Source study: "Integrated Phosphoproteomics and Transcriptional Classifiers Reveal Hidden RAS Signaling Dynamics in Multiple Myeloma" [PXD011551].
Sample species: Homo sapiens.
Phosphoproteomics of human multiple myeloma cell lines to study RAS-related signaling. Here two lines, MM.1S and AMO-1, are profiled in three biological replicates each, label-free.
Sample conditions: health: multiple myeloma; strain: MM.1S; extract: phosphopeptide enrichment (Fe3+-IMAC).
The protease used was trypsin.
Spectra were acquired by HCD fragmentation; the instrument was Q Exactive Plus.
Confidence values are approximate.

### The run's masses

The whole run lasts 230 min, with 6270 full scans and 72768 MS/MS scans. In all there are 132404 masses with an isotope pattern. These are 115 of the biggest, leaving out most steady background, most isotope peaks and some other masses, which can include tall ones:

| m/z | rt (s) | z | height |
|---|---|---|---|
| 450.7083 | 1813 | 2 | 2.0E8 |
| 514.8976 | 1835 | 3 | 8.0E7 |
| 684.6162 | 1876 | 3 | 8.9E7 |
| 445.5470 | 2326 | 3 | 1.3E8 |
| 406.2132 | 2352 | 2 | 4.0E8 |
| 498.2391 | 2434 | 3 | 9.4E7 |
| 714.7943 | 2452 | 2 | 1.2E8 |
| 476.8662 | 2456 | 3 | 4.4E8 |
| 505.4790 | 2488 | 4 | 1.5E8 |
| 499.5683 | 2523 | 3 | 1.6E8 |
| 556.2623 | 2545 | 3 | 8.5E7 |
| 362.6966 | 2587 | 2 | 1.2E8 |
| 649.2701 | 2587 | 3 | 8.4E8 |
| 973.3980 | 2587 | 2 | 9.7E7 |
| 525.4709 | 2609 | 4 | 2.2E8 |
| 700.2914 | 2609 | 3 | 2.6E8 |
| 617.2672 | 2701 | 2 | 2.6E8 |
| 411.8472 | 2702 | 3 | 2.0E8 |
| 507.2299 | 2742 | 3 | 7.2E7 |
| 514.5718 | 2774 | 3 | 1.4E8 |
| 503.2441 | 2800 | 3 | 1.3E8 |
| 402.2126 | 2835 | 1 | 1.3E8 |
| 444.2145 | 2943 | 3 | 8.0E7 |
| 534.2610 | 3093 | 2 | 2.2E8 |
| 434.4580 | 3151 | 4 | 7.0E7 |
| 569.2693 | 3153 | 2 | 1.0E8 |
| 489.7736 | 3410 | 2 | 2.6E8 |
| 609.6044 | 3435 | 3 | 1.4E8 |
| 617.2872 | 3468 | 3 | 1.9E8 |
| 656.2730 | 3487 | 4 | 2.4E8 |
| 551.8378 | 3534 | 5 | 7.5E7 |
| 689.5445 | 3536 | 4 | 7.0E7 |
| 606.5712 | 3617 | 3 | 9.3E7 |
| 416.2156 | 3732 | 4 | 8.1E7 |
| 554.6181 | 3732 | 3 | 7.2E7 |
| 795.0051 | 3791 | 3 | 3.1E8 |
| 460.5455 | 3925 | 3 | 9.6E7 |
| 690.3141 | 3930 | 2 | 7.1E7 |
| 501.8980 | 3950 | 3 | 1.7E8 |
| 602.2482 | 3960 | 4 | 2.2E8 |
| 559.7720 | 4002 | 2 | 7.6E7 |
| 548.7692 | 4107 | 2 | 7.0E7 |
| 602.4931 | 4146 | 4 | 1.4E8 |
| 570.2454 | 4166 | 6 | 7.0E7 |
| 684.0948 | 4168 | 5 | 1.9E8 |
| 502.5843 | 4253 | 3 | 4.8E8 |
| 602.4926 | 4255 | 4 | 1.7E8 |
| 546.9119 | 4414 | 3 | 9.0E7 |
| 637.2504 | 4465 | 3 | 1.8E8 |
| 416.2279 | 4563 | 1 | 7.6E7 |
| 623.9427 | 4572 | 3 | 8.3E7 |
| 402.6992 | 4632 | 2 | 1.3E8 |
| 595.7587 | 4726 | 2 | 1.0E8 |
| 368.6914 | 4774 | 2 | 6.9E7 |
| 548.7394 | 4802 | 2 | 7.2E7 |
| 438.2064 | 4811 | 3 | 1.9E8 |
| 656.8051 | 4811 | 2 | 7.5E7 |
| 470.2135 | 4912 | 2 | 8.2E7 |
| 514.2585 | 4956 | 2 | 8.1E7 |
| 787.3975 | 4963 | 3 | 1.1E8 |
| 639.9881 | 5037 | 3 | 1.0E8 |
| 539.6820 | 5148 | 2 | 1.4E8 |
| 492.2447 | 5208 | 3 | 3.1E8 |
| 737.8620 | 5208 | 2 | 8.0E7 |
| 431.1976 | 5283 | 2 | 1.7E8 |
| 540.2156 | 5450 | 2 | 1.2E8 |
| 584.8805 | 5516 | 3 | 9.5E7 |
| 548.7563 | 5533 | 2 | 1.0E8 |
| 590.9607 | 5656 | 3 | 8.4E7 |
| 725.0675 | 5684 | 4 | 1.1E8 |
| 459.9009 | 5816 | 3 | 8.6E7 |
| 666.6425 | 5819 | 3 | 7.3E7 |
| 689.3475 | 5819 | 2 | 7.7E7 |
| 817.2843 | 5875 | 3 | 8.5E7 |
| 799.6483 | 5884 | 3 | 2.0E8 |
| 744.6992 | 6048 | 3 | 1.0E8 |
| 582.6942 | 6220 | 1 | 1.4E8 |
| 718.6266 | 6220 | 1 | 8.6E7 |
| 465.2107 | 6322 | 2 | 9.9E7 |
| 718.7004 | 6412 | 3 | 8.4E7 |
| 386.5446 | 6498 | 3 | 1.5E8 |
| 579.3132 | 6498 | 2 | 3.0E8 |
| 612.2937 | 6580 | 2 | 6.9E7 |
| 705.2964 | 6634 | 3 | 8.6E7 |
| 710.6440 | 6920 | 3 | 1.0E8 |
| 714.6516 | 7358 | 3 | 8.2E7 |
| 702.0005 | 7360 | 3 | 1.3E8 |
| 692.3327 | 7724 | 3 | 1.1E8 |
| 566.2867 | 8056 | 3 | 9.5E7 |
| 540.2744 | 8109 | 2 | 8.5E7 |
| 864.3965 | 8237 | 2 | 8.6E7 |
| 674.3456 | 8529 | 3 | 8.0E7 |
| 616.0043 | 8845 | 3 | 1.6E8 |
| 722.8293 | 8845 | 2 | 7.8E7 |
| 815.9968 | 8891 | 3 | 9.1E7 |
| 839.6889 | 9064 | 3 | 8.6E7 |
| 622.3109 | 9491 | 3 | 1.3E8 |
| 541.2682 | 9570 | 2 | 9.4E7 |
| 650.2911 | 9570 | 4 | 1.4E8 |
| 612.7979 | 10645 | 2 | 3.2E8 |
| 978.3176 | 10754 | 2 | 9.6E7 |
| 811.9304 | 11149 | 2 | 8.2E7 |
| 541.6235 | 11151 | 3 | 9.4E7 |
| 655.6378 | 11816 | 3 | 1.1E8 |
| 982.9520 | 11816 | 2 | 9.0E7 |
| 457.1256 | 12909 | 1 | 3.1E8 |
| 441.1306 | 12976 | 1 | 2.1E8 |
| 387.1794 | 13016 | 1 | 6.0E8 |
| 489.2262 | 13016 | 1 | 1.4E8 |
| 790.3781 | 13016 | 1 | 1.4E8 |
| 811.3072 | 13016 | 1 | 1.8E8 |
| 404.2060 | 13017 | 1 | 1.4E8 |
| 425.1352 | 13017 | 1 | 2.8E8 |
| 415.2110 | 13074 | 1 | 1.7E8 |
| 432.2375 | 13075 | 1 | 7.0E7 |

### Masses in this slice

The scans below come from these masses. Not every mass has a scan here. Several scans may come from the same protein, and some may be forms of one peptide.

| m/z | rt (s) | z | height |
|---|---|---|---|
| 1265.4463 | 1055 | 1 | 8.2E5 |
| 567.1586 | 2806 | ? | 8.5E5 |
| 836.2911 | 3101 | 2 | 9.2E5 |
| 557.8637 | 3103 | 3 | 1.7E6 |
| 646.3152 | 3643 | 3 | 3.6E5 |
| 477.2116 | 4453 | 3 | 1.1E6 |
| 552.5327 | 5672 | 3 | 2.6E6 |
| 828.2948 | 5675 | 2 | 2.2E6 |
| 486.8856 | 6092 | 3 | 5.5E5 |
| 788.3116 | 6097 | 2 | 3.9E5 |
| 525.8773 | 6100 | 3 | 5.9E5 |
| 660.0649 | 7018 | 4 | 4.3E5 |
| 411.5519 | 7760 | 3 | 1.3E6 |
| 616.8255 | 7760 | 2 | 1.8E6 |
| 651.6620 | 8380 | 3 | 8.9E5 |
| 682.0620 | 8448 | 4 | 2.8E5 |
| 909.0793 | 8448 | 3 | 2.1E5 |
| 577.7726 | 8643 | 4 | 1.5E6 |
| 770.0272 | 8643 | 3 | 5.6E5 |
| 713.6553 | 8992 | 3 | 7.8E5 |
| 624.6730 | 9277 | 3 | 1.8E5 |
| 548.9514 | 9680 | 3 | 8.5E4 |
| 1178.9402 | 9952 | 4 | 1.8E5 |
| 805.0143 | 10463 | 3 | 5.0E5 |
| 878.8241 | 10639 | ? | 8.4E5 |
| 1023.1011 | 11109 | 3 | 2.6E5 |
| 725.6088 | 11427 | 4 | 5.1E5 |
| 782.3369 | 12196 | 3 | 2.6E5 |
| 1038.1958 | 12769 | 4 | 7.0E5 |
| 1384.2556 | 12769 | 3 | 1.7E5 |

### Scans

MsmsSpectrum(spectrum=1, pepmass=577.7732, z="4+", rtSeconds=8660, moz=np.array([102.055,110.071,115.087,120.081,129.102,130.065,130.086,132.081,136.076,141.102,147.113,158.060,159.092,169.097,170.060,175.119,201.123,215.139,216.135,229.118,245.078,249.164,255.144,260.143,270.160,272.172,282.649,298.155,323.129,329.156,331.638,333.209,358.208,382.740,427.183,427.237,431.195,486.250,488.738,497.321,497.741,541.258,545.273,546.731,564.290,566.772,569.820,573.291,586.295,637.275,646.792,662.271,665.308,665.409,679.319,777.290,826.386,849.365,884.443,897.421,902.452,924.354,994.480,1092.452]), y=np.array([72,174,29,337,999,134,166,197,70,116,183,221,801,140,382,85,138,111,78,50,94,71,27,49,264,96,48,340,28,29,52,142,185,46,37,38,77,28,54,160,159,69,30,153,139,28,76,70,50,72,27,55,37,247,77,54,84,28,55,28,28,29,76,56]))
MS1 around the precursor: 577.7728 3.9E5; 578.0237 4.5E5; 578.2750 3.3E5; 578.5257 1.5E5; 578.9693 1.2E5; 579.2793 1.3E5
Sequence: WKELSKEDLSPAFDHS(ph)PNK, probability 99%
From: Isoform 3 of Tyrosine-protein phosphatase non-receptor type 2 (PTPN2, P17706-3) (or a close relative)
Fragment annotation: immonium E at 102.06, immonium H at 110.07, immonium F at 120.08, y1-H2O at 129.10, y1-NH3 at 130.09, internal-PA-CO at 141.10, y1 at 147.11, immonium W at 159.09, internal-PA at 169.10, internal-LS at 201.12, internal-SK at 216.14, internal-DL at 229.12, internal-ED at 245.08, y5-H3PO4^2 at 282.65, b2-NH3 at 298.16, y5-NH3^2 at 323.13, y5^2 at 331.64, y3 at 358.21, y4-H3PO4 at 427.24, internal-PAFD at 431.20, y9-H3PO4^2 at 497.74, y10-H3PO4^2 at 541.26, y9^2 at 546.73, y5-H3PO4 at 564.29, y11^2 at 646.79, y5 at 662.27, y17^3 at 665.31, y6-H3PO4 at 679.32, y6 at 777.29, y7-H3PO4 at 826.39, b7-NH3 at 884.44, y8-H3PO4 at 897.42, y7 at 924.35, y9-H3PO4 at 994.48, y9 at 1092.45

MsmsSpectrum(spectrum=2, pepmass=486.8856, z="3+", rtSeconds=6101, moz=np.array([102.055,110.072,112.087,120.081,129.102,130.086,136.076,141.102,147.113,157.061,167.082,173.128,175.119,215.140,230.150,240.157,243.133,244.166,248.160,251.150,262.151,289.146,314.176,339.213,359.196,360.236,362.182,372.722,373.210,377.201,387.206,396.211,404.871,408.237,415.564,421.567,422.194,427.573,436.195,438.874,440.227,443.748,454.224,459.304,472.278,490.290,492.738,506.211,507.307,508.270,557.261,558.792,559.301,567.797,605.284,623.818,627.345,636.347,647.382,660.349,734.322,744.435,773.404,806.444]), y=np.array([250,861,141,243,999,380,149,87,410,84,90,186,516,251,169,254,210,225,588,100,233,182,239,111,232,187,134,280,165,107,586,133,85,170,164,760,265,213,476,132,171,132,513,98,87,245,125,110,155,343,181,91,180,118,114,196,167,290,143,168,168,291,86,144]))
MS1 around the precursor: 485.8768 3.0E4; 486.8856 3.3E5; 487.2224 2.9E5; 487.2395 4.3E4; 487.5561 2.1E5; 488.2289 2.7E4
Sequence: RS(ph)LS(ph)VEHLETK, probability 99%
From: Tyrosine-protein phosphatase non-receptor type 3 (PTPN3, P26045)
Fragment annotation: immonium E at 102.06, immonium H at 110.07, immonium R-NH3 at 112.09, y1-H2O at 129.10, y1-NH3 at 130.09, y1 at 147.11, y2-H2O at 230.15, y2 at 248.16, y5^2 at 314.18, b3-H3PO4 at 339.21, y3-H2O at 359.20, y3 at 377.20, b7-H3PO4^2 at 436.20, parent-H3PO4^3 at 454.22, y4-H2O at 472.28, y4 at 490.29, b8-H3PO4^2 at 492.74, b4-H3PO4 at 506.21, b9-H3PO4^2 at 557.26, b5-H3PO4 at 605.28, y5 at 627.35, b6-H3PO4 at 734.32

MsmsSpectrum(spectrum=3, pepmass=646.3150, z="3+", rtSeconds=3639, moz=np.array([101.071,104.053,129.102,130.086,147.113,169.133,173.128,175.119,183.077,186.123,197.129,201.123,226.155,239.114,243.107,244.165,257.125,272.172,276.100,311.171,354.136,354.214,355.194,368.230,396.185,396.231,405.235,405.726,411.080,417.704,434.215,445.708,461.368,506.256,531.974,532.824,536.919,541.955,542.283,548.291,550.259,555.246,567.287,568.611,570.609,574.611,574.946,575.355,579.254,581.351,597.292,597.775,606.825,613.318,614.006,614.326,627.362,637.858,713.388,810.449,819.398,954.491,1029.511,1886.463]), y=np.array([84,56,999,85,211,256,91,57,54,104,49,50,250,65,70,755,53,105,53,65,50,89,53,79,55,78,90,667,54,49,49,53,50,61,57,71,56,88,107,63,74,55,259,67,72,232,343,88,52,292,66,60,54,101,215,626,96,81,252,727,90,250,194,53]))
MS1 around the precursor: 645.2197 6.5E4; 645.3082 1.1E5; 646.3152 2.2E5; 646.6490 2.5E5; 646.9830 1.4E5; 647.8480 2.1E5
Sequence: KGS(ph)LKNGSMGSPVNQQPK, probability 65%; or KGSLKNGS(ph)MGSPVNQQPK, probability 25%
Same sequence; the site is what is uncertain.
From: Protein FAM219A (FAM219A, Q8IW50)
Fragment annotation for the leading candidate: immonium Q at 101.07, immonium M at 104.05, y1-H2O at 129.10, y1-NH3 at 130.09, y1 at 147.11, internal-PV-CO at 169.13, b2 at 186.12, internal-PV at 197.13, y2-H2O at 226.16, internal-NQ at 243.11, y2 at 244.17, internal-QQ at 257.13, internal-GSM at 276.10, internal-PVN at 311.17, y3-H2O at 354.21, y3-NH3 at 355.19, b4-H3PO4 at 368.23, y7^2 at 405.73, b11-H2O^2 at 555.25, internal-PVNQQ at 567.29, y5-NH3 at 597.29, b13-H3PO4^2 at 613.32, y5 at 614.33, y6 at 713.39, y7 at 810.45, y9 at 954.49, b11-H3PO4 at 1029.51

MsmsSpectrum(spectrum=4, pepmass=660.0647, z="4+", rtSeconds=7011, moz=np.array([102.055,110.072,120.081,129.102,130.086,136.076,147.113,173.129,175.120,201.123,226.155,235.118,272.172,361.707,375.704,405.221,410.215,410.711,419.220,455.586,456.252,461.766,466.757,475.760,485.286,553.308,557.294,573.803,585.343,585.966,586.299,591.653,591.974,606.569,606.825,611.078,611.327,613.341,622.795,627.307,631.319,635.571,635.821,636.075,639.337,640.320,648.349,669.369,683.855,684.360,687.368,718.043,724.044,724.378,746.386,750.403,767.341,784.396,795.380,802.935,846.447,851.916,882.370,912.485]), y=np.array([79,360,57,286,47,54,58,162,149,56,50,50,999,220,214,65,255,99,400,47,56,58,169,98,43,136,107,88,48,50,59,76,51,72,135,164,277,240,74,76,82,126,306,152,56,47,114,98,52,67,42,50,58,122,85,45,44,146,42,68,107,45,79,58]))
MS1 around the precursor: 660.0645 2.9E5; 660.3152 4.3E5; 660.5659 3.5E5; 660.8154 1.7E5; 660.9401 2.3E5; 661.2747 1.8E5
Sequence: RISQQHSIYIS(ph)PHKN(deam)GS(ph)GLTPR, probability 90%
From: Retinoblastoma-like protein 1 (RBL1, P28749)
Fragment annotation: immonium H at 110.07, immonium Y at 136.08, internal-IS-CO at 173.13, y1 at 175.12, internal-IS at 201.12, internal-PH at 235.12, y2 at 272.17, b6^2 at 375.70, b7-H2O^2 at 410.22, b7-NH3^2 at 410.71, b7^2 at 419.22, b8-H2O^2 at 466.76, b8^2 at 475.76, b4 at 485.29, b9^2 at 557.29, y11-H3PO4^2 at 573.80, a5 at 585.34, b14^3 at 585.97, b14^3+i at 586.30, b5 at 613.34, y11^2 at 622.80, parent-H3PO4^4 at 635.57, parent-H3PO4^4+i at 635.82, parent-H3PO4^4+2i at 636.08, b11-H3PO4^2 at 648.35, y7-H3PO4 at 669.37, b6 at 750.40, y7 at 767.34, y8-H3PO4 at 784.40, y14-H3PO4^2 at 795.38, y15-H3PO4^2 at 851.92, y8 at 882.37, y9-H3PO4 at 912.49

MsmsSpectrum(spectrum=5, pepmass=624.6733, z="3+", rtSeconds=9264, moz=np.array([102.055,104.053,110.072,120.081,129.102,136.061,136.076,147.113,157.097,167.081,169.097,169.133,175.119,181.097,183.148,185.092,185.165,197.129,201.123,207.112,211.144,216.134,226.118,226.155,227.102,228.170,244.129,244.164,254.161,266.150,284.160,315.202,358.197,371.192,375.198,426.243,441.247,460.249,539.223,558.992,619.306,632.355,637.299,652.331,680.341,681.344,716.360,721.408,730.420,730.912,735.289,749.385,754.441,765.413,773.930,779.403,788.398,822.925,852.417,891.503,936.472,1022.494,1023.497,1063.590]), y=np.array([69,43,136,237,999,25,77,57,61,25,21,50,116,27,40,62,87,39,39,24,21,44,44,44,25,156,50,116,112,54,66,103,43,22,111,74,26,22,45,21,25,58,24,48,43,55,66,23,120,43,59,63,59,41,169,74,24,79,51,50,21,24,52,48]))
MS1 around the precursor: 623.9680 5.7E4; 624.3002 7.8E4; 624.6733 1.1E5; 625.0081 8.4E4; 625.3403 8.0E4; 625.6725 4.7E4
Sequence: VKSPVSLTAHSLIGAS(ph)PK, probability 99%
From: Retinoblastoma-like protein 1 (RBL1, P28749)
Fragment annotation: immonium H at 110.07, y1-H2O at 129.10, y1 at 147.11, y3-H3PO4^2 at 157.10, b2-NH3 at 211.14, y2-H2O at 226.16, b2 at 228.17, y2 at 244.16, internal-SPV-H2O at 266.15, internal-SPV at 284.16, b3 at 315.20, internal-SPVS at 371.19, y5-H3PO4 at 441.25, y5 at 539.22, y13-H3PO4^2 at 632.36, y13^2 at 681.34, y15-H3PO4^2 at 730.42, y8-H3PO4 at 754.44, y16-H3PO4^2 at 773.93, y15^2 at 779.40, y16^2 at 822.93, y8 at 852.42, y9-H3PO4 at 891.50, y11-H3PO4 at 1063.59

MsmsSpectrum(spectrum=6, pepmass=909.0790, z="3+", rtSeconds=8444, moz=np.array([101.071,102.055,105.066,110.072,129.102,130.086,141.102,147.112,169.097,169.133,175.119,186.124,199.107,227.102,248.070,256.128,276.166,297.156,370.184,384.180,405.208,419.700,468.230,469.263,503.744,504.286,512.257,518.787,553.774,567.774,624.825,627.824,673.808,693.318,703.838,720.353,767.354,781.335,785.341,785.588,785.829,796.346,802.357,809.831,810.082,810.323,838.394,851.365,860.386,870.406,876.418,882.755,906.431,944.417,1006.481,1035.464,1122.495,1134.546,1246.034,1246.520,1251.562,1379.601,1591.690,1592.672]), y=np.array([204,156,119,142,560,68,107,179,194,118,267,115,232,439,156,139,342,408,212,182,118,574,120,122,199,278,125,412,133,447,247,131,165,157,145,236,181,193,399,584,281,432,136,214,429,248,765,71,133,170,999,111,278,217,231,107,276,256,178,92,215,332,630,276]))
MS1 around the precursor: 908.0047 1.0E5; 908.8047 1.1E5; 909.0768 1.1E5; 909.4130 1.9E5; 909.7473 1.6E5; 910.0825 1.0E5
Sequence: RRSS(ph)TVAPAQPDGAESEWTDVETR, probability 45%; or RRS(ph)STVAPAQPDGAESEWTDVETR, probability 40%; or RRSST(ph)VAPAQPDGAESEWTDVETR, probability 10%
Same sequence; the site is what is uncertain.
From: Kinesin-like protein KIF23 (KIF23, Q02241)
Fragment annotation for the leading candidate: immonium Q at 101.07, immonium E at 102.06, internal-AP-CO at 141.10, internal-AP at 169.10, y1 at 175.12, y2 at 276.17, internal-PAQ at 297.16, b6^2 at 384.18, y3 at 405.21, b7^2 at 419.70, b8^2 at 468.23, b4-H3PO4 at 469.26, b9^2 at 503.74, y4 at 504.29, b10-H3PO4^2 at 518.79, b10^2 at 567.77, b12-H3PO4^2 at 624.83, b12^2 at 673.81, b13-H2O^2 at 693.32, y6 at 720.35, b6 at 767.35, y14^2 at 796.35, b15^2 at 802.36, b7 at 838.39, y15-H2O^2 at 851.37, y15^2 at 860.39, parent-H3PO4^3 at 876.42, y7 at 906.43, y17^2 at 944.42, b9 at 1006.48, y8 at 1035.46, y9 at 1122.50, b10 at 1134.55, y10 at 1251.56, y12 at 1379.60, y14 at 1591.69

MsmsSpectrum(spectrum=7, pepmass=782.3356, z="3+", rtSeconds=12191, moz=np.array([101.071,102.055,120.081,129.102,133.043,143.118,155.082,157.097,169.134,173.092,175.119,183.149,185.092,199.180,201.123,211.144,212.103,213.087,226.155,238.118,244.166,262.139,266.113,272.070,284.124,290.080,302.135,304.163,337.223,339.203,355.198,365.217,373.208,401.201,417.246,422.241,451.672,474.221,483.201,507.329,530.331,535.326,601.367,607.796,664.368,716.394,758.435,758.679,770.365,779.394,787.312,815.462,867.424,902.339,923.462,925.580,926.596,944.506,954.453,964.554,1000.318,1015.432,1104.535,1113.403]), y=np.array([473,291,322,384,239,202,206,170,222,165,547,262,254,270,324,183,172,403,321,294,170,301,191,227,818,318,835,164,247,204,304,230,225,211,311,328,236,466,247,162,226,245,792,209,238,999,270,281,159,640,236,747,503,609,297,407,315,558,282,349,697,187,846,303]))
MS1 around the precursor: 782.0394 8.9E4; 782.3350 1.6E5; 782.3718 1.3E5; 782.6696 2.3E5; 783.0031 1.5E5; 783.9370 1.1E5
Sequence: S(ph)NDRNSMDIQC(cam)EVDALLER, probability 50%; or SNDRNS(ph)MDIQC(cam)EVDALLER, probability 45%
Same sequence; the site is what is uncertain.
From: Kinesin-like protein KIF23 (KIF23, Q02241)
Fragment annotation for the leading candidate: immonium Q at 101.07, immonium E at 102.06, immonium C(cam) at 133.04, y1 at 175.12, y2 at 304.16, y3 at 417.25, b8-H3PO4^2 at 451.67, y4 at 530.33, y5 at 601.37, y10-H2O^2 at 607.80, y6 at 716.39, b7-H3PO4 at 787.31, y7 at 815.46, b8-H3PO4 at 902.34, y8 at 944.51, b8 at 1000.32, b9-H3PO4 at 1015.43, y9 at 1104.54, b9 at 1113.40

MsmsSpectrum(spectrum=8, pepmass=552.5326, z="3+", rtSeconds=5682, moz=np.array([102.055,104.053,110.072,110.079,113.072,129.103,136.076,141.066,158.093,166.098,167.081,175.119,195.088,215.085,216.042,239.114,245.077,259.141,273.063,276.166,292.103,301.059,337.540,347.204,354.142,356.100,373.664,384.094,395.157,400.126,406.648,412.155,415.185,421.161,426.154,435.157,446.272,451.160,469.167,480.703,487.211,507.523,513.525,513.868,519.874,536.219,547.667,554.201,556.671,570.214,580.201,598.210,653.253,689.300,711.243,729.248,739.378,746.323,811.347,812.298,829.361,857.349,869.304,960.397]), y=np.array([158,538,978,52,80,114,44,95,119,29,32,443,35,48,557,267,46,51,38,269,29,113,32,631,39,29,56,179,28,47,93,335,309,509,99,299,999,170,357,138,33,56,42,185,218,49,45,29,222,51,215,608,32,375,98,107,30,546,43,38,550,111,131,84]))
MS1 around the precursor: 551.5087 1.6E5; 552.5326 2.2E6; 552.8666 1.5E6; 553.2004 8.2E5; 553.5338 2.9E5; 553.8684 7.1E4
Sequence: HTDDEMT(ph)GY(ph)VATR, probability 99%
From: Mitogen-activated protein kinase 14 (MAPK14, Q16539)
Fragment annotation: immonium E at 102.06, immonium M at 104.05, immonium H at 110.07, immonium Y at 136.08, y1-NH3 at 158.09, y1 at 175.12, immonium Y(ph) at 216.04, b2 at 239.11, internal-DE at 245.08, y2-NH3 at 259.14, internal-GY(ph)-CO at 273.06, y2 at 276.17, internal-GY(ph) at 301.06, y3 at 347.20, b3 at 354.14, y6^2 at 373.66, internal-GY(ph)V at 400.13, b7-H3PO4^2 at 406.65, y7-H3PO4^2 at 415.19, b8-H3PO4^2 at 435.16, y4 at 446.27, b4-H2O at 451.16, b4 at 469.17, y8-H3PO4^2 at 480.70, parent-H3PO4^3 at 519.87, b9-H3PO4^2 at 556.67, a5 at 570.21, b5-H2O at 580.20, b5 at 598.21, y5 at 689.30, b6-H2O at 711.24, b6 at 729.25, y6 at 746.32, y7-H3PO4 at 829.36, b8-H3PO4 at 869.30, y8-H3PO4 at 960.40

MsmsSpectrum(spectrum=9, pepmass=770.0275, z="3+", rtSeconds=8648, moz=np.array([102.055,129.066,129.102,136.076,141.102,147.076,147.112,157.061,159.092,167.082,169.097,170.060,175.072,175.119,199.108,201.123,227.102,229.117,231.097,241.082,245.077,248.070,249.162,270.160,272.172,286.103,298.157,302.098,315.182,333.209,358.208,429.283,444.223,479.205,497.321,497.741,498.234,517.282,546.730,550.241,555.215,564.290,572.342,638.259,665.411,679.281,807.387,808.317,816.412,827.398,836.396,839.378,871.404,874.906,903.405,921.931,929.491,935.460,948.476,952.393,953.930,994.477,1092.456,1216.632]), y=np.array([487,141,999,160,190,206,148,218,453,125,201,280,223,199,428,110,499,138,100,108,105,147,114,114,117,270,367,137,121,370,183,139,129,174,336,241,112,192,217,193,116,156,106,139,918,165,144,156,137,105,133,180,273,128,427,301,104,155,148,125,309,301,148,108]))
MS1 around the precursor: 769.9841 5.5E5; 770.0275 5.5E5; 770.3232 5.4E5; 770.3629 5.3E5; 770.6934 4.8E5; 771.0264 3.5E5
The same neutral mass as scan 1, in a different charge state and at about the same time. The peaks in common include scan 1's y1, y3, y9 and y9^2.
Sequence: WKELSKEDLSPAFDHS(ph)PNK, probability 90%
From: Isoform 3 of Tyrosine-protein phosphatase non-receptor type 2 (PTPN2, P17706-3) (or a close relative)
Fragment annotation: immonium E at 102.06, y1-H2O at 129.10, y1 at 147.11, immonium W at 159.09, b2-NH3 at 298.16, b2 at 315.18, y3 at 358.21, b3 at 444.22, y9-H3PO4^2 at 497.74, y9^2 at 546.73, y5-H3PO4 at 564.29, y15-H3PO4^2 at 827.40, y9-H3PO4 at 994.48, y9 at 1092.46, b10 at 1216.63

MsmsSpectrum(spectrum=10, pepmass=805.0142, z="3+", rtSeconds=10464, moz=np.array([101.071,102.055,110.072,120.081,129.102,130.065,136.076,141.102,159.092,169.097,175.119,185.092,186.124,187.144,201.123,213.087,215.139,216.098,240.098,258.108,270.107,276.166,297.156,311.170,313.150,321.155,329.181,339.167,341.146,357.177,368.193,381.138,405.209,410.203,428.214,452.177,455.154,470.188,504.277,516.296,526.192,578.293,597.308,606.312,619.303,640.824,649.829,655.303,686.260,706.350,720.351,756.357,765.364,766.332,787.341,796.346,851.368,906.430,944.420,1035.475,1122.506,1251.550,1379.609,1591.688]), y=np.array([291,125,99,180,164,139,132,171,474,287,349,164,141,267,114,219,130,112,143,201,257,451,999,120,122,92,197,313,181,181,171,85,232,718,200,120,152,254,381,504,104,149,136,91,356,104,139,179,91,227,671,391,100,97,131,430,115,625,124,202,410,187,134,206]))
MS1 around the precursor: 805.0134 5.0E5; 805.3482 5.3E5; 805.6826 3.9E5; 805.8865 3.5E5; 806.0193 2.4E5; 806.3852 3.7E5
Sequence: SS(ph)TVAPAQPDGAESEWTDVETR, probability 50%; or S(ph)STVAPAQPDGAESEWTDVETR, probability 25%; or SST(ph)VAPAQPDGAESEWTDVETR, probability 20%
Same sequence; the site is what is uncertain.
From: Kinesin-like protein KIF23 (KIF23, Q02241)
Fragment annotation for the leading candidate: immonium Q at 101.07, immonium E at 102.06, internal-AP-CO at 141.10, immonium W at 159.09, internal-AP at 169.10, y1 at 175.12, internal-PD-CO at 185.09, internal-TV at 201.12, internal-PD at 213.09, b3-H3PO4 at 258.11, internal-PDG at 270.11, y2 at 276.17, internal-PAQ at 297.16, internal-QPD at 341.15, b4-H3PO4 at 357.18, internal-APAQ at 368.19, y3 at 405.21, b5-H3PO4 at 428.21, b4 at 455.15, internal-PDGAE at 470.19, y4 at 504.28, b5 at 526.19, y5 at 619.30, y6 at 720.35, y14-H2O^2 at 787.34, y14^2 at 796.35, y15-H2O^2 at 851.37, y7 at 906.43, y17^2 at 944.42, y8 at 1035.48, y9 at 1122.51, y10 at 1251.55, y12 at 1379.61, y14 at 1591.69

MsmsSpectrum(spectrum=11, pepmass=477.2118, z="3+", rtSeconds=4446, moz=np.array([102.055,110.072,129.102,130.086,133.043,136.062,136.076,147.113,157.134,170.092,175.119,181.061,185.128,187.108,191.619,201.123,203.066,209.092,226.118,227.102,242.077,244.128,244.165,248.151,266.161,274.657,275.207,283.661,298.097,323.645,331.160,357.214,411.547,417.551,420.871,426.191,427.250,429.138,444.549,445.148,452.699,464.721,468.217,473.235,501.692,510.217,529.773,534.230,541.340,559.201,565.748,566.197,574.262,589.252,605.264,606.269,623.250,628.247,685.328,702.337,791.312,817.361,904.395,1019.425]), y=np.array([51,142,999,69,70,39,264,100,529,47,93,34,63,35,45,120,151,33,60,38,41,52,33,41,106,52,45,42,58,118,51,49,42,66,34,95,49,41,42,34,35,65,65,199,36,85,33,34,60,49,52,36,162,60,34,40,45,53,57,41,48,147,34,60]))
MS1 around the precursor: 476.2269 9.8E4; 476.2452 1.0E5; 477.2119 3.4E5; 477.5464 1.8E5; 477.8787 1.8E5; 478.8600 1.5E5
Sequence: ALKDLYC(cam)HKS(ph)D, probability 99%
From: Cyclic AMP-responsive element-binding protein 1 (CREB1, P16220)
Fragment annotation: immonium H at 110.07, immonium C(cam) at 133.04, immonium Y at 136.08, a2 at 157.13, b2 at 185.13, y2-H3PO4 at 203.07, y3-H3PO4 at 331.16, internal-LKD at 357.21, internal-C(cam)HK at 426.19, y3 at 429.14, parent-H3PO4^3 at 444.55, y6^2 at 445.15, y7-H3PO4^2 at 452.70, y4-H3PO4 at 468.22, y7^2 at 501.69, y8-H3PO4^2 at 510.22, b5 at 541.34, y8^2 at 559.20, y4 at 566.20, y9-H3PO4^2 at 574.26, internal-YC(cam)HK at 589.25, y9^2 at 623.25, y5-H3PO4 at 628.25, y6-H3PO4 at 791.31, y7-H3PO4 at 904.40, y8-H3PO4 at 1019.43

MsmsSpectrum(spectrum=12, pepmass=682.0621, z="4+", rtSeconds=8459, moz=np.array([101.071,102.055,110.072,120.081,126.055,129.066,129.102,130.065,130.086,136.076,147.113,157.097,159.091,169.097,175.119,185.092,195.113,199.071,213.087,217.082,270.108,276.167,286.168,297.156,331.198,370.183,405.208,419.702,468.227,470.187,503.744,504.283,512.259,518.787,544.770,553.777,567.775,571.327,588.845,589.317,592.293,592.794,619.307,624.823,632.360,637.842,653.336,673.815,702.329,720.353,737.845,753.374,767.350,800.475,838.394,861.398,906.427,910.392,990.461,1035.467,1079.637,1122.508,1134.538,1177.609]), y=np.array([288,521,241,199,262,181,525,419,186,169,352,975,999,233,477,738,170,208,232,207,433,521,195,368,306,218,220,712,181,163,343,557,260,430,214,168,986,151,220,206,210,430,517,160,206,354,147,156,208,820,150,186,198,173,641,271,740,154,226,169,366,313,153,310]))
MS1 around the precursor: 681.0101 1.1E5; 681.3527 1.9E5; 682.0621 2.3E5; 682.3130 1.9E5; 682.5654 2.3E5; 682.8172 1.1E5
Sequence: RRSS(ph)TVAPAQPDGAESEWTDVETR, probability 40%; or RRS(ph)STVAPAQPDGAESEWTDVETR, probability 35%; or RRSST(ph)VAPAQPDGAESEWTDVETR, probability 20%
Same sequence; the site is what is uncertain.
From: Kinesin-like protein KIF23 (KIF23, Q02241)
Fragment annotation for the leading candidate: immonium Q at 101.07, immonium E at 102.06, internal-GA at 129.07, immonium W at 159.09, internal-AP at 169.10, y1 at 175.12, internal-PD-CO at 185.09, internal-ES-H2O at 199.07, internal-PD at 213.09, internal-ES at 217.08, internal-PDG at 270.11, y2 at 276.17, internal-PAQ at 297.16, y3 at 405.21, b7^2 at 419.70, b8^2 at 468.23, internal-PDGAE at 470.19, b9^2 at 503.74, y4 at 504.28, b10-H3PO4^2 at 518.79, b10^2 at 567.78, y5 at 619.31, b12-H3PO4^2 at 624.82, b13-H3PO4^2 at 653.34, b12^2 at 673.82, b13^2 at 702.33, y6 at 720.35, b14^2 at 737.85, b15-H3PO4^2 at 753.37, b6 at 767.35, b7 at 838.39, y7 at 906.43, b17^2 at 910.39, y8 at 1035.47, y9 at 1122.51, b10 at 1134.54

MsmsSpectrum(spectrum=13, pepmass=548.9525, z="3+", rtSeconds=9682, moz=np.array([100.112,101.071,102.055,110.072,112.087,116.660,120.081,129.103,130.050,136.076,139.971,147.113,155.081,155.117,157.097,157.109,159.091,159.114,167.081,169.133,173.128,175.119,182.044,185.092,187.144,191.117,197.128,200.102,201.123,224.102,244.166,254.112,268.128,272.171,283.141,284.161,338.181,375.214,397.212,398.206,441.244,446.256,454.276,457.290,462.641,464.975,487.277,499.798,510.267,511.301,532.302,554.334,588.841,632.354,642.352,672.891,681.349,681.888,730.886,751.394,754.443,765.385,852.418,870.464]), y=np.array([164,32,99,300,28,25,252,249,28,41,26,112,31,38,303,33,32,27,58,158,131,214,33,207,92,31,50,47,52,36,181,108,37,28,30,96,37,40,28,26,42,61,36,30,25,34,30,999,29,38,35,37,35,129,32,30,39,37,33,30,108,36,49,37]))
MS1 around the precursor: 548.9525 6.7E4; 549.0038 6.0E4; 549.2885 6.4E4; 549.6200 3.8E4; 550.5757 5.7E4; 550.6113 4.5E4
Relative to scan 5, this peptide measures about 227.16 Da lighter. Recurring here: that scan's y1, y2, y8 and y13^2.
Sequence: SPVSLTAHSLIGAS(ph)PK, probability 99%
From: Retinoblastoma-like protein 1 (RBL1, P28749)
Fragment annotation: immonium H at 110.07, y1-H2O at 129.10, y1 at 147.11, a2 at 157.10, b2-H2O at 167.08, b2 at 185.09, y2 at 244.17, b3 at 284.16, internal-HSL at 338.18, b8^2 at 397.21, y5-H3PO4 at 441.24, y9-H3PO4^2 at 446.26, y11-H3PO4^2 at 532.30, y6-H3PO4 at 554.33, y12-H3PO4^2 at 588.84, y13-H3PO4^2 at 632.35, y13^2 at 681.35, y14-H3PO4^2 at 681.89, y14^2 at 730.89, y8-H3PO4 at 754.44, y7 at 765.39, y8 at 852.42

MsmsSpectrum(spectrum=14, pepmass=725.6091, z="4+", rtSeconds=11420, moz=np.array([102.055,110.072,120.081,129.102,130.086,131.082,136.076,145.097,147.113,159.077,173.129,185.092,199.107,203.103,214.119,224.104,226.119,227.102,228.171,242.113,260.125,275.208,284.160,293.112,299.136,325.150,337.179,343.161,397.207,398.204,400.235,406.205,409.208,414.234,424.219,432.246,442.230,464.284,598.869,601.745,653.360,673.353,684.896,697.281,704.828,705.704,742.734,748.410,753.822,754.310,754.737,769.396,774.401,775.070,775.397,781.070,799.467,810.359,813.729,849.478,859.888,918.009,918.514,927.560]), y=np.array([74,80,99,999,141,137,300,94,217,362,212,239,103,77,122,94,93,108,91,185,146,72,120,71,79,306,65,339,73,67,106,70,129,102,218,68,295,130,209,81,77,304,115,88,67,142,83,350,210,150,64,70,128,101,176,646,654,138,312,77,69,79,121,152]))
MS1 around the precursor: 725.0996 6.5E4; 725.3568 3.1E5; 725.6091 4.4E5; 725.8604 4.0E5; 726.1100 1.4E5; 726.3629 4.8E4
Sequence: TGTTVPES(ph)IHS(ph)FIGDGLVKPEALNKK selected as M+1, probability 50%; or TGTT(ph)VPESIHS(ph)FIGDGLVKPEALNKK selected as M+1, probability 25%; or TGT(ph)TVPESIHS(ph)FIGDGLVKPEALNKK selected as M+1, probability 5%
Same sequence; the site is what is uncertain.
From: Serine/threonine-protein kinase mTOR (MTOR, P42345)
Fragment annotation for the leading candidate: immonium E at 102.06, immonium H at 110.07, immonium F at 120.08, y1-H2O at 129.10, y1-NH3 at 130.09, a2 at 131.08, y1 at 147.11, b2 at 159.08, b3-H2O at 242.11, b3 at 260.13, y2 at 275.21, b4-H2O at 343.16, y7^2 at 400.24, b5-H2O at 442.23, y8^2 at 464.28, y11^2 at 598.87, internal-PEALNK at 653.36, y13^2 at 684.90, y7 at 799.47, y21^3 at 813.73, y16-H3PO4^2 at 849.48, y17-H3PO4^2 at 918.01, y17-H3PO4^2+i at 918.51, y8 at 927.56

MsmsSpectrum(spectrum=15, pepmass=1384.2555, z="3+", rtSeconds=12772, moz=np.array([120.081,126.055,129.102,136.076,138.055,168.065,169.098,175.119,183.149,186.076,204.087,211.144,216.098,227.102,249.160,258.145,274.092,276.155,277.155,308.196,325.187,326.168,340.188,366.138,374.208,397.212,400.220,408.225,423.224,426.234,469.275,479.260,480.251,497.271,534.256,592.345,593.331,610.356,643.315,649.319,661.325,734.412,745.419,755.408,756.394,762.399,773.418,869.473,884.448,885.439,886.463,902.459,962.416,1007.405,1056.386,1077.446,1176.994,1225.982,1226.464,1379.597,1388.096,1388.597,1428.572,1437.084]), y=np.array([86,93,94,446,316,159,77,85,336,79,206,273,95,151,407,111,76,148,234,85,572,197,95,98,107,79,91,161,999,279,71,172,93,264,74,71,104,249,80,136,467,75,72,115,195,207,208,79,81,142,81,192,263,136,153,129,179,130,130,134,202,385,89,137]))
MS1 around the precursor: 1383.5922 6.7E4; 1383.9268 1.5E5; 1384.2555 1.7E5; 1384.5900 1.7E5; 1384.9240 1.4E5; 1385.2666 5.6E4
Sequence: YLPLNTALYEPPLDPELPALDS(ph)DGDS(ph)DDGEDGRGDEK selected as M+2, probability 90%
From: PHD finger protein 10 (PHF10, Q8WUB8)
Fragment annotation: y1-H2O at 129.10, immonium Y at 136.08, a2 at 249.16, y2-H2O at 258.15, y2 at 276.16, b2 at 277.16, internal-PPL at 308.20, internal-PLN at 325.19, internal-PEL at 340.19, b3 at 374.21, internal-LNTA at 400.22, internal-PPLD at 423.22, internal-PLNT at 426.23, internal-PLNTA at 497.27, internal-PLNTAL at 610.36, y6-H2O at 643.32, internal-PPLDPE at 649.32, y6 at 661.33, a7 at 745.42, b7-H2O at 755.41, b7-NH3 at 756.39, b7 at 773.42, b8-NH3 at 869.47, y9 at 962.42, y20-H3PO4^2 at 1056.39, y10 at 1077.45, y23-H3PO4^2 at 1225.98, y27-H3PO4^2 at 1437.08

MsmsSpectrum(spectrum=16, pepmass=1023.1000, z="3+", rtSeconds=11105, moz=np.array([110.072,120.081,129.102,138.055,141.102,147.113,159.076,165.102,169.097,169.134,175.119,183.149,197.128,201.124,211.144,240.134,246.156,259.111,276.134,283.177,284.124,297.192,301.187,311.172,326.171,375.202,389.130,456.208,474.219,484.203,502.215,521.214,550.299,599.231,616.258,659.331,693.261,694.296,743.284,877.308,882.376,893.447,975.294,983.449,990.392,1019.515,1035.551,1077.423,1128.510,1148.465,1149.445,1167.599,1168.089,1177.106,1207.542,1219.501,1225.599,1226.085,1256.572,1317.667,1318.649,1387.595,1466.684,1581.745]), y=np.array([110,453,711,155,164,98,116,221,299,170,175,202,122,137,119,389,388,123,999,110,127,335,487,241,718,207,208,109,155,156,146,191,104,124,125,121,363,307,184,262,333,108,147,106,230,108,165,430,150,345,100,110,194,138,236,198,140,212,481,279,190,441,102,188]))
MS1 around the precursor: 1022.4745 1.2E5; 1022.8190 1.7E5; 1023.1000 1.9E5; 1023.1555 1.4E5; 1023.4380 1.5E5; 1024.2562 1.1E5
Sequence: FQVPTAHSEMQPLDPAAASIS(ph)DGDC(cam)DAR selected as M+1, probability 99%
From: Protein FAM219A (FAM219A, Q8IW50)
Fragment annotation: immonium H at 110.07, immonium F at 120.08, internal-PA-CO at 141.10, internal-AS at 159.08, internal-PA at 169.10, internal-VP-CO at 169.13, y1 at 175.12, internal-PL-CO at 183.15, internal-VP at 197.13, internal-SI at 201.12, internal-PL at 211.14, internal-PAA at 240.13, y2 at 246.16, b2-NH3 at 259.11, b2 at 276.13, internal-DPA at 284.12, internal-PAAA at 311.17, internal-PLD at 326.17, b3 at 375.20, y4 at 521.21, y6 at 693.26, y14-H3PO4^2 at 694.30, y14^2 at 743.28, y8-H3PO4 at 877.31, y8 at 975.29, y9-H3PO4 at 990.39, y10-H3PO4 at 1077.42, b10 at 1128.51, y11-H3PO4 at 1148.47, y12-H3PO4 at 1219.50, b11 at 1256.57, y14-H3PO4 at 1387.60, b14 at 1581.75

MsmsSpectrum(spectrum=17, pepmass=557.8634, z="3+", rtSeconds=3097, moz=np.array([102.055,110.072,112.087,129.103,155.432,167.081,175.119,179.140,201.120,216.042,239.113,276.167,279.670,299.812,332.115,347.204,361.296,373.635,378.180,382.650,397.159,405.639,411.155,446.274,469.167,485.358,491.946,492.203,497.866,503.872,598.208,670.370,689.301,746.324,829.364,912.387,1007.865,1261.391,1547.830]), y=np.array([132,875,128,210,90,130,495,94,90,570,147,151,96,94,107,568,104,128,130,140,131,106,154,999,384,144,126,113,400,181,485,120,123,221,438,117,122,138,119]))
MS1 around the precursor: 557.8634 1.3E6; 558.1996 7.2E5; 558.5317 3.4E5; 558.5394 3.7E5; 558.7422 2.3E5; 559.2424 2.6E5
Relative to scan 8, the neutral mass is about 15.99 Da heavier. The peaks in common include scan 8's b4, b5, y1, y2, y3, y4, y5 and y6.
Sequence: HTDDEM(ox)T(ph)GY(ph)VATR, probability 99%
From: Mitogen-activated protein kinase 14 (MAPK14, Q16539)
Fragment annotation: immonium E at 102.06, immonium H at 110.07, immonium R-NH3 at 112.09, y1 at 175.12, immonium Y(ph) at 216.04, b2 at 239.11, y2 at 276.17, y3 at 347.20, y4 at 446.27, b4 at 469.17, b5 at 598.21, y5 at 689.30, y6 at 746.32, y7-H3PO4 at 829.36

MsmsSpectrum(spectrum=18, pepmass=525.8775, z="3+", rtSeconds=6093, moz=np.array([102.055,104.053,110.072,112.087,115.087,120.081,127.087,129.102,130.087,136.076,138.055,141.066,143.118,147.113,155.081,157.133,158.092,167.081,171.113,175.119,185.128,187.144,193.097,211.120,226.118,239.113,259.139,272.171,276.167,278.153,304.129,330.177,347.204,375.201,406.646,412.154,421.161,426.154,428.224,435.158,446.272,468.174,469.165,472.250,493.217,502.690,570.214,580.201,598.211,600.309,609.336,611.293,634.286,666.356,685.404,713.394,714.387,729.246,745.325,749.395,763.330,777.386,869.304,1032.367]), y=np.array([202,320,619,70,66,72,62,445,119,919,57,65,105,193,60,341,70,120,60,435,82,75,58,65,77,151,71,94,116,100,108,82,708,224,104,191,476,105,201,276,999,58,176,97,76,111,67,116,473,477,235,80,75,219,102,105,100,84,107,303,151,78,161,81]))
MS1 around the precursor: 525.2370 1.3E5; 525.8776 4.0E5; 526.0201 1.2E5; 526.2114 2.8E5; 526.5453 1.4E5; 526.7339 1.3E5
Relative to scan 8, this peptide measures about 79.97 Da lighter. The peaks in common include scan 8's b2, b4, b5, b6, y1, y2, y3 and y4. Shifted by that mass: that scan's y5 to 609.34, y6 to 666.36.
Sequence: HTDDEMT(ph)GYVATR, probability 99%
From: Mitogen-activated protein kinase 14 (MAPK14, Q16539)
Fragment annotation: immonium E at 102.06, immonium M at 104.05, immonium H at 110.07, immonium R-NH3 at 112.09, immonium Y at 136.08, internal-VA-CO at 143.12, y1-NH3 at 158.09, internal-VA at 171.11, y1 at 175.12, a2 at 211.12, b2 at 239.11, y2-NH3 at 259.14, y2 at 276.17, y3-NH3 at 330.18, y3 at 347.20, y7-H3PO4^2 at 375.20, b7-H3PO4^2 at 406.65, b8-H3PO4^2 at 435.16, y4 at 446.27, b4 at 469.17, parent-H3PO4^3 at 493.22, a5 at 570.21, b5-H2O at 580.20, b5 at 598.21, y5 at 609.34, y6 at 666.36, b6 at 729.25, y7-H3PO4 at 749.40, b8-H3PO4 at 869.30, b9-H3PO4 at 1032.37

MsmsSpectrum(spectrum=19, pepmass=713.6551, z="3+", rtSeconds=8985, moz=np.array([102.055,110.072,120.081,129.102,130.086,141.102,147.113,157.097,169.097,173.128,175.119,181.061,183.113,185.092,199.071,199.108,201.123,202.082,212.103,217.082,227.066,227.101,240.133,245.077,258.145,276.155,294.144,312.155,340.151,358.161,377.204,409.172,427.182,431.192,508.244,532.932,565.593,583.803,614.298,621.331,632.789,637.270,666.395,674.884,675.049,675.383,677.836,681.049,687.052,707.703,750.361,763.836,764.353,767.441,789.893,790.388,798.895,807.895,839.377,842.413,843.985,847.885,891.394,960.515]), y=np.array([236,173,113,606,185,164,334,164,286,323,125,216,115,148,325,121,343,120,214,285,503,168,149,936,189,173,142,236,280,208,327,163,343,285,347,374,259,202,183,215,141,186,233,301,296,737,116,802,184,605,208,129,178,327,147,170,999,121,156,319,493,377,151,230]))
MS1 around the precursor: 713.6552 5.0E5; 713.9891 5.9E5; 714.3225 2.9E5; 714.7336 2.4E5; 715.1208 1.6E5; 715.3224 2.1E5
Sequence: EDLSPAFDHS(ph)PNKIMTEK, probability 99%
From: Isoform 3 of Tyrosine-protein phosphatase non-receptor type 2 (PTPN2, P17706-3) (or a close relative)
Fragment annotation: a1 at 102.06, immonium H at 110.07, immonium F at 120.08, y1-H2O at 129.10, y1-NH3 at 130.09, internal-PA-CO at 141.10, y1 at 147.11, internal-SP-CO at 157.10, internal-PA at 169.10, internal-LS-CO at 173.13, internal-LS-H2O at 183.11, internal-SP at 185.09, internal-LS at 201.12, internal-PN at 212.10, a2 at 217.08, b2-H2O at 227.07, b2 at 245.08, y2-H2O at 258.15, y2 at 276.16, b3-H2O at 340.15, b3 at 358.16, y3 at 377.20, b4-H2O at 427.18, internal-PAFD at 431.19, y4 at 508.24, y10-H3PO4^2 at 583.80, y5 at 621.33, y10^2 at 632.79, y12^2 at 763.84, y14-H3PO4^2 at 798.90, y14-NH3^2 at 839.38, y15-H3PO4^2 at 842.41, y14^2 at 847.89, y15^2 at 891.39, y8 at 960.52

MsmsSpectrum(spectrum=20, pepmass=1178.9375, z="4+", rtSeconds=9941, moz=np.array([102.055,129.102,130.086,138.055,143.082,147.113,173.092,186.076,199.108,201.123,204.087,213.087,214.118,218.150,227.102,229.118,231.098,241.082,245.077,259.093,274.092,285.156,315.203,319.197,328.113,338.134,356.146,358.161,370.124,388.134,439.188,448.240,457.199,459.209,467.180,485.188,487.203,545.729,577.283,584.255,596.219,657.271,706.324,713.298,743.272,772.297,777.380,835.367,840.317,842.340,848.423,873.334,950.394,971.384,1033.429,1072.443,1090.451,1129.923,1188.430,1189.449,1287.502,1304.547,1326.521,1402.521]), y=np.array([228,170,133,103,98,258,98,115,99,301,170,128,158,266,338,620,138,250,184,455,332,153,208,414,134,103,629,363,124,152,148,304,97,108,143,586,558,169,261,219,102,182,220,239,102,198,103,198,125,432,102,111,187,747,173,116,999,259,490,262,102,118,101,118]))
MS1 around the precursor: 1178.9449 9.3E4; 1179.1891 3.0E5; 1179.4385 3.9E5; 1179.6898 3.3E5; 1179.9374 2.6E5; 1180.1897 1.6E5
Sequence: VEEEPEEEPEETAEDTTEDTEQDEDEEM(ox)DVGT(ph)DEEEETAK, probability 99%
From: Endoplasmin (HSP90B1, P14625)
Fragment annotation: immonium E at 102.06, y1-H2O at 129.10, y1-NH3 at 130.09, y1 at 147.11, internal-TA at 173.09, internal-EP-CO at 199.11, a2 at 201.12, internal-ET-H2O at 213.09, y2 at 218.15, internal-EP at 227.10, b2 at 229.12, internal-ET at 231.10, internal-EE-H2O at 241.08, internal-ED at 245.08, internal-EE at 259.09, y3 at 319.20, internal-EEP-H2O at 338.13, internal-EEP at 356.15, b3 at 358.16, internal-EEE-H2O at 370.12, internal-EEE at 388.13, y4 at 448.24, a4 at 459.21, internal-EEEP at 485.19, b4 at 487.20, y10-H3PO4^2 at 545.73, y5 at 577.28, b5 at 584.26, internal-PEETAE at 657.27, y6 at 706.32, b6 at 713.30, y7 at 835.37, b7 at 842.34, y8 at 950.39, b8 at 971.38, y9-H3PO4 at 1033.43, y10-H3PO4 at 1090.45, y10 at 1188.43, y11 at 1287.50, y12-H3PO4 at 1304.55, b11 at 1326.52, y12 at 1402.52

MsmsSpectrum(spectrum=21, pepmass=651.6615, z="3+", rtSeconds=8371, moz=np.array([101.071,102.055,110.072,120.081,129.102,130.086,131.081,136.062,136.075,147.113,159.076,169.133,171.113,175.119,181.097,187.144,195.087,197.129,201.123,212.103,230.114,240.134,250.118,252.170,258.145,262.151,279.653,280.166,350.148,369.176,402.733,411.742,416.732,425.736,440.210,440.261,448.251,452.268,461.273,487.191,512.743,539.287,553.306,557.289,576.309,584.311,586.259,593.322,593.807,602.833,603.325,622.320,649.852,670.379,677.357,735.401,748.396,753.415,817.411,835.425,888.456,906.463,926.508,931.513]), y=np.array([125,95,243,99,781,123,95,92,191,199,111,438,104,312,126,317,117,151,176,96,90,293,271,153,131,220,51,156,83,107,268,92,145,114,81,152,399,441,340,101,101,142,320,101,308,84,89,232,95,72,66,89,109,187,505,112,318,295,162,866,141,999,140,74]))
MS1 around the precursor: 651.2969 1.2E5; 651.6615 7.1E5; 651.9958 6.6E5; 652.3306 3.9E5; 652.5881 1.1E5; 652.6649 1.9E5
Sequence: EKEAVIT(ph)PVASATQSVSR, probability 99%
From: Retinoblastoma-like protein 1 (RBL1, P28749)
Fragment annotation: immonium Q at 101.07, a1 at 102.06, internal-AS-CO at 131.08, internal-AS at 159.08, internal-PV-CO at 169.13, internal-AV at 171.11, y1 at 175.12, internal-PV at 197.13, internal-TQ-H2O at 212.10, internal-TQ at 230.11, b2-H2O at 240.13, b2 at 258.15, y2 at 262.15, y5-H2O^2 at 279.65, b3-H2O at 369.18, b8-H3PO4^2 at 425.74, b4-H2O at 440.21, y4 at 448.25, b5-H2O at 539.29, b5 at 557.29, y5 at 576.31, y13-H3PO4^2 at 649.85, b6 at 670.38, y6 at 677.36, y7 at 748.40, b7-H3PO4 at 753.42, y8-H2O at 817.41, y8 at 835.43, y9-H2O at 888.46, y9 at 906.46

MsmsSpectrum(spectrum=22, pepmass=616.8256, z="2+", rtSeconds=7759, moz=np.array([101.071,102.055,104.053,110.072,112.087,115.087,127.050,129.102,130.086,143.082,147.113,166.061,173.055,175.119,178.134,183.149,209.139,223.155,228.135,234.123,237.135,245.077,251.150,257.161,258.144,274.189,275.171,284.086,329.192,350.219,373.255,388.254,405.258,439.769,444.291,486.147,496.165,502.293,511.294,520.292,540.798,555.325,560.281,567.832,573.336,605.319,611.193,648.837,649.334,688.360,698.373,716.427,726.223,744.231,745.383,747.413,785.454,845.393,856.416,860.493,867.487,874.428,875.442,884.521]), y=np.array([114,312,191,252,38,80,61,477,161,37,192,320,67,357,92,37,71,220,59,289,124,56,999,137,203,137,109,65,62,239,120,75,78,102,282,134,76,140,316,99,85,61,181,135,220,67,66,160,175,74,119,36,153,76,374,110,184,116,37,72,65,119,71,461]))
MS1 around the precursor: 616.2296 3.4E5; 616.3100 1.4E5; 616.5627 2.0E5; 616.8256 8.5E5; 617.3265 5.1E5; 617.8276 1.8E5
Sequence: LHVS(ph)TINLQK, probability 95%
From: Serine/threonine-protein kinase mTOR (MTOR, P42345)
Fragment annotation: immonium Q at 101.07, immonium H at 110.07, y1-H2O at 129.10, y1-NH3 at 130.09, y1 at 147.11, internal-HV-CO at 209.14, a2 at 223.16, internal-IN at 228.14, internal-HV at 237.14, b2 at 251.15, y2-H2O at 257.16, y2-NH3 at 258.14, y2 at 275.17, b3 at 350.22, y3 at 388.25, y4 at 502.29, y9-H3PO4^2 at 511.29, b5-H3PO4 at 520.29, y9^2 at 560.28, parent-H3PO4^2 at 567.83, y6 at 716.43, b7-H3PO4 at 747.41, y7-H3PO4 at 785.45, b7 at 845.39, b8-H3PO4 at 860.49, y8-H3PO4 at 884.52

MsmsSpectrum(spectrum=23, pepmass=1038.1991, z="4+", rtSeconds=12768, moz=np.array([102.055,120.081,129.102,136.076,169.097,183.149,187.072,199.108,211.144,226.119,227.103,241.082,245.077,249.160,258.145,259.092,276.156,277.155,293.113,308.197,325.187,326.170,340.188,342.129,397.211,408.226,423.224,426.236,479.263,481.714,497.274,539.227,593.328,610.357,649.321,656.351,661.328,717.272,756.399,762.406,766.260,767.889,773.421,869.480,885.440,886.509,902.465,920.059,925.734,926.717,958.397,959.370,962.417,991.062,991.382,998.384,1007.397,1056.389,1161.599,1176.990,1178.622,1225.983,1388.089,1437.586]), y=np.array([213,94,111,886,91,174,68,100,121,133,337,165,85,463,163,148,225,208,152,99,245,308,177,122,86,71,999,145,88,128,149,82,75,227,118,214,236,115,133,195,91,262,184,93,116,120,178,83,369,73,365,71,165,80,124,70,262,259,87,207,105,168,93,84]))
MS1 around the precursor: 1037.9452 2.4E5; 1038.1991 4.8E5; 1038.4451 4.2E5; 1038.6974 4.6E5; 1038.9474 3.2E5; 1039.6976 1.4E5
Sequence: YLPLNTALYEPPLDPELPALDS(ph)DGDS(ph)DDGEDGRGDEK selected as M+1, probability 90%
From: PHD finger protein 10 (PHF10, Q8WUB8)
Fragment annotation: immonium E at 102.06, y1-H2O at 129.10, immonium Y at 136.08, a2 at 249.16, y2-H2O at 258.15, y2 at 276.16, b2 at 277.16, internal-PPL at 308.20, internal-PLN at 325.19, internal-PLD at 326.17, internal-PEL at 340.19, internal-DPE at 342.13, internal-PALD at 397.21, internal-PPLD at 423.22, internal-PLNT at 426.24, y9^2 at 481.71, internal-PLNTA at 497.27, y10^2 at 539.23, internal-PLNTAL at 610.36, internal-PPLDPE at 649.32, y6 at 661.33, y14-H3PO4^2 at 717.27, b7-NH3 at 756.40, y14^2 at 766.26, b7 at 773.42, b8-NH3 at 869.48, b8 at 886.51, y9 at 962.42, y27^3 at 991.06, y20-H3PO4^2 at 1056.39, b10 at 1178.62, y23-H3PO4^2 at 1225.98

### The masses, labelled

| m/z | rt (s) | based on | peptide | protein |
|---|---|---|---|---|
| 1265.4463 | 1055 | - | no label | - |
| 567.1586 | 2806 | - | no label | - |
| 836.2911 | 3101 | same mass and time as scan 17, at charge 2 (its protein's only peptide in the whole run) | HTDDEM(ox)T(ph)GY(ph)VATR | MAPK14 (rests on one peptide) |
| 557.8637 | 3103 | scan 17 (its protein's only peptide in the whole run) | HTDDEM(ox)T(ph)GY(ph)VATR | MAPK14 (rests on one peptide) |
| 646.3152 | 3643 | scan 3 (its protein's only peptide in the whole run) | KGS(ph)LKNGSMGSPVNQQPK (site uncertain) | FAM219A (rests on one peptide) |
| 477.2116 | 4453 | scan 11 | ALKDLYC(cam)HKS(ph)D | CREB1 |
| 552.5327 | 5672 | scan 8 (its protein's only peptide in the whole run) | HTDDEMT(ph)GY(ph)VATR | MAPK14 (rests on one peptide) |
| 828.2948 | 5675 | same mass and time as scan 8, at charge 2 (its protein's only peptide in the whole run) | HTDDEMT(ph)GY(ph)VATR | MAPK14 (rests on one peptide) |
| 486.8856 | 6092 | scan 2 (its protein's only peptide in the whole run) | RS(ph)LS(ph)VEHLETK | PTPN3 (rests on one peptide) |
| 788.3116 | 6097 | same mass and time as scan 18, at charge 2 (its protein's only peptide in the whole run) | HTDDEMT(ph)GYVATR | MAPK14 (rests on one peptide) |
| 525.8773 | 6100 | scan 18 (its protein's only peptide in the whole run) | HTDDEMT(ph)GYVATR | MAPK14 (rests on one peptide) |
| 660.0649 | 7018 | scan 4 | RISQQHSIYIS(ph)PHKN(deam)GS(ph)GLTPR | RBL1 |
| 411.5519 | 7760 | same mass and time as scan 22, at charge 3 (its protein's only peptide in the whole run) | LHVS(ph)TINLQK | MTOR (rests on one peptide) |
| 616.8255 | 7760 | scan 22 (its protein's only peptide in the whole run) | LHVS(ph)TINLQK | MTOR (rests on one peptide) |
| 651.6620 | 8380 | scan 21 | EKEAVIT(ph)PVASATQSVSR | RBL1 |
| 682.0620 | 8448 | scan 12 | RRSS(ph)TVAPAQPDGAESEWTDVETR (site uncertain) | KIF23 |
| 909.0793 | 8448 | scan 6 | RRSS(ph)TVAPAQPDGAESEWTDVETR (site uncertain) | KIF23 |
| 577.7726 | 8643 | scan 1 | WKELSKEDLSPAFDHS(ph)PNK | PTPN2 (or a close relative) |
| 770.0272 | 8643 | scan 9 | WKELSKEDLSPAFDHS(ph)PNK | PTPN2 (or a close relative) |
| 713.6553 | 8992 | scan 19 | EDLSPAFDHS(ph)PNKIMTEK | PTPN2 (or a close relative) |
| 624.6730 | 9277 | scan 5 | VKSPVSLTAHSLIGAS(ph)PK | RBL1 |
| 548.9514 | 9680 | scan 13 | SPVSLTAHSLIGAS(ph)PK | RBL1 |
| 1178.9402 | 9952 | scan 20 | VEEEPEEEPEETAEDTTEDTEQDEDEEM(ox)DVGT(ph)DEEEETAK | HSP90B1 |
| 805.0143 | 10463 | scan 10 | SS(ph)TVAPAQPDGAESEWTDVETR (site uncertain) | KIF23 |
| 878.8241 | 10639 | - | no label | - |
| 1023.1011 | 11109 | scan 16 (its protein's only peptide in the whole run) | FQVPTAHSEMQPLDPAAASIS(ph)DGDC(cam)DAR selected as M+1 | FAM219A (rests on one peptide) |
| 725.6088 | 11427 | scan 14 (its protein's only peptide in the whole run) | TGTTVPES(ph)IHS(ph)FIGDGLVKPEALNKK selected as M+1 (site uncertain) | MTOR (rests on one peptide) |
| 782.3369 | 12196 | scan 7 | S(ph)NDRNSMDIQC(cam)EVDALLER (site uncertain) | KIF23 |
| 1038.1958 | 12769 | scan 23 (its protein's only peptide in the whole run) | YLPLNTALYEPPLDPELPALDS(ph)DGDS(ph)DDGEDGRGDEK selected as M+1 | PHF10 (rests on one peptide) |
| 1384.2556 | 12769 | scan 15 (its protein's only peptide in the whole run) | YLPLNTALYEPPLDPELPALDS(ph)DGDS(ph)DDGEDGRGDEK selected as M+2 | PHF10 (rests on one peptide) |

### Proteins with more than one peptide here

- Scans 1, 9 and 19: 2 peptides of Isoform 3 of Tyrosine-protein phosphatase non-receptor type 2 (PTPN2, P17706-3). These scans cover residues 289-312 of its 353 residues. Each could also come from a close relative.
- Scans 3 and 16: 2 peptides of Protein FAM219A (FAM219A, Q8IW50). These scans cover residues 8-35 and 62-79 of its 185 residues.
- Scans 4, 5, 13 and 21: 4 peptides of Retinoblastoma-like protein 1 (RBL1, P28749). These scans cover residues 379-396, 747-764 and 978-999 of its 1068 residues.
- Scans 6, 7, 10 and 12: 3 peptides of Kinesin-like protein KIF23 (KIF23, Q02241). These scans cover residues 155-173 and 909-932 of its 960 residues.
- Scans 14 and 22: 2 peptides of Serine/threonine-protein kinase mTOR (MTOR, P42345). These scans cover residues 1258-1267 and 2471-2496 of its 2549 residues.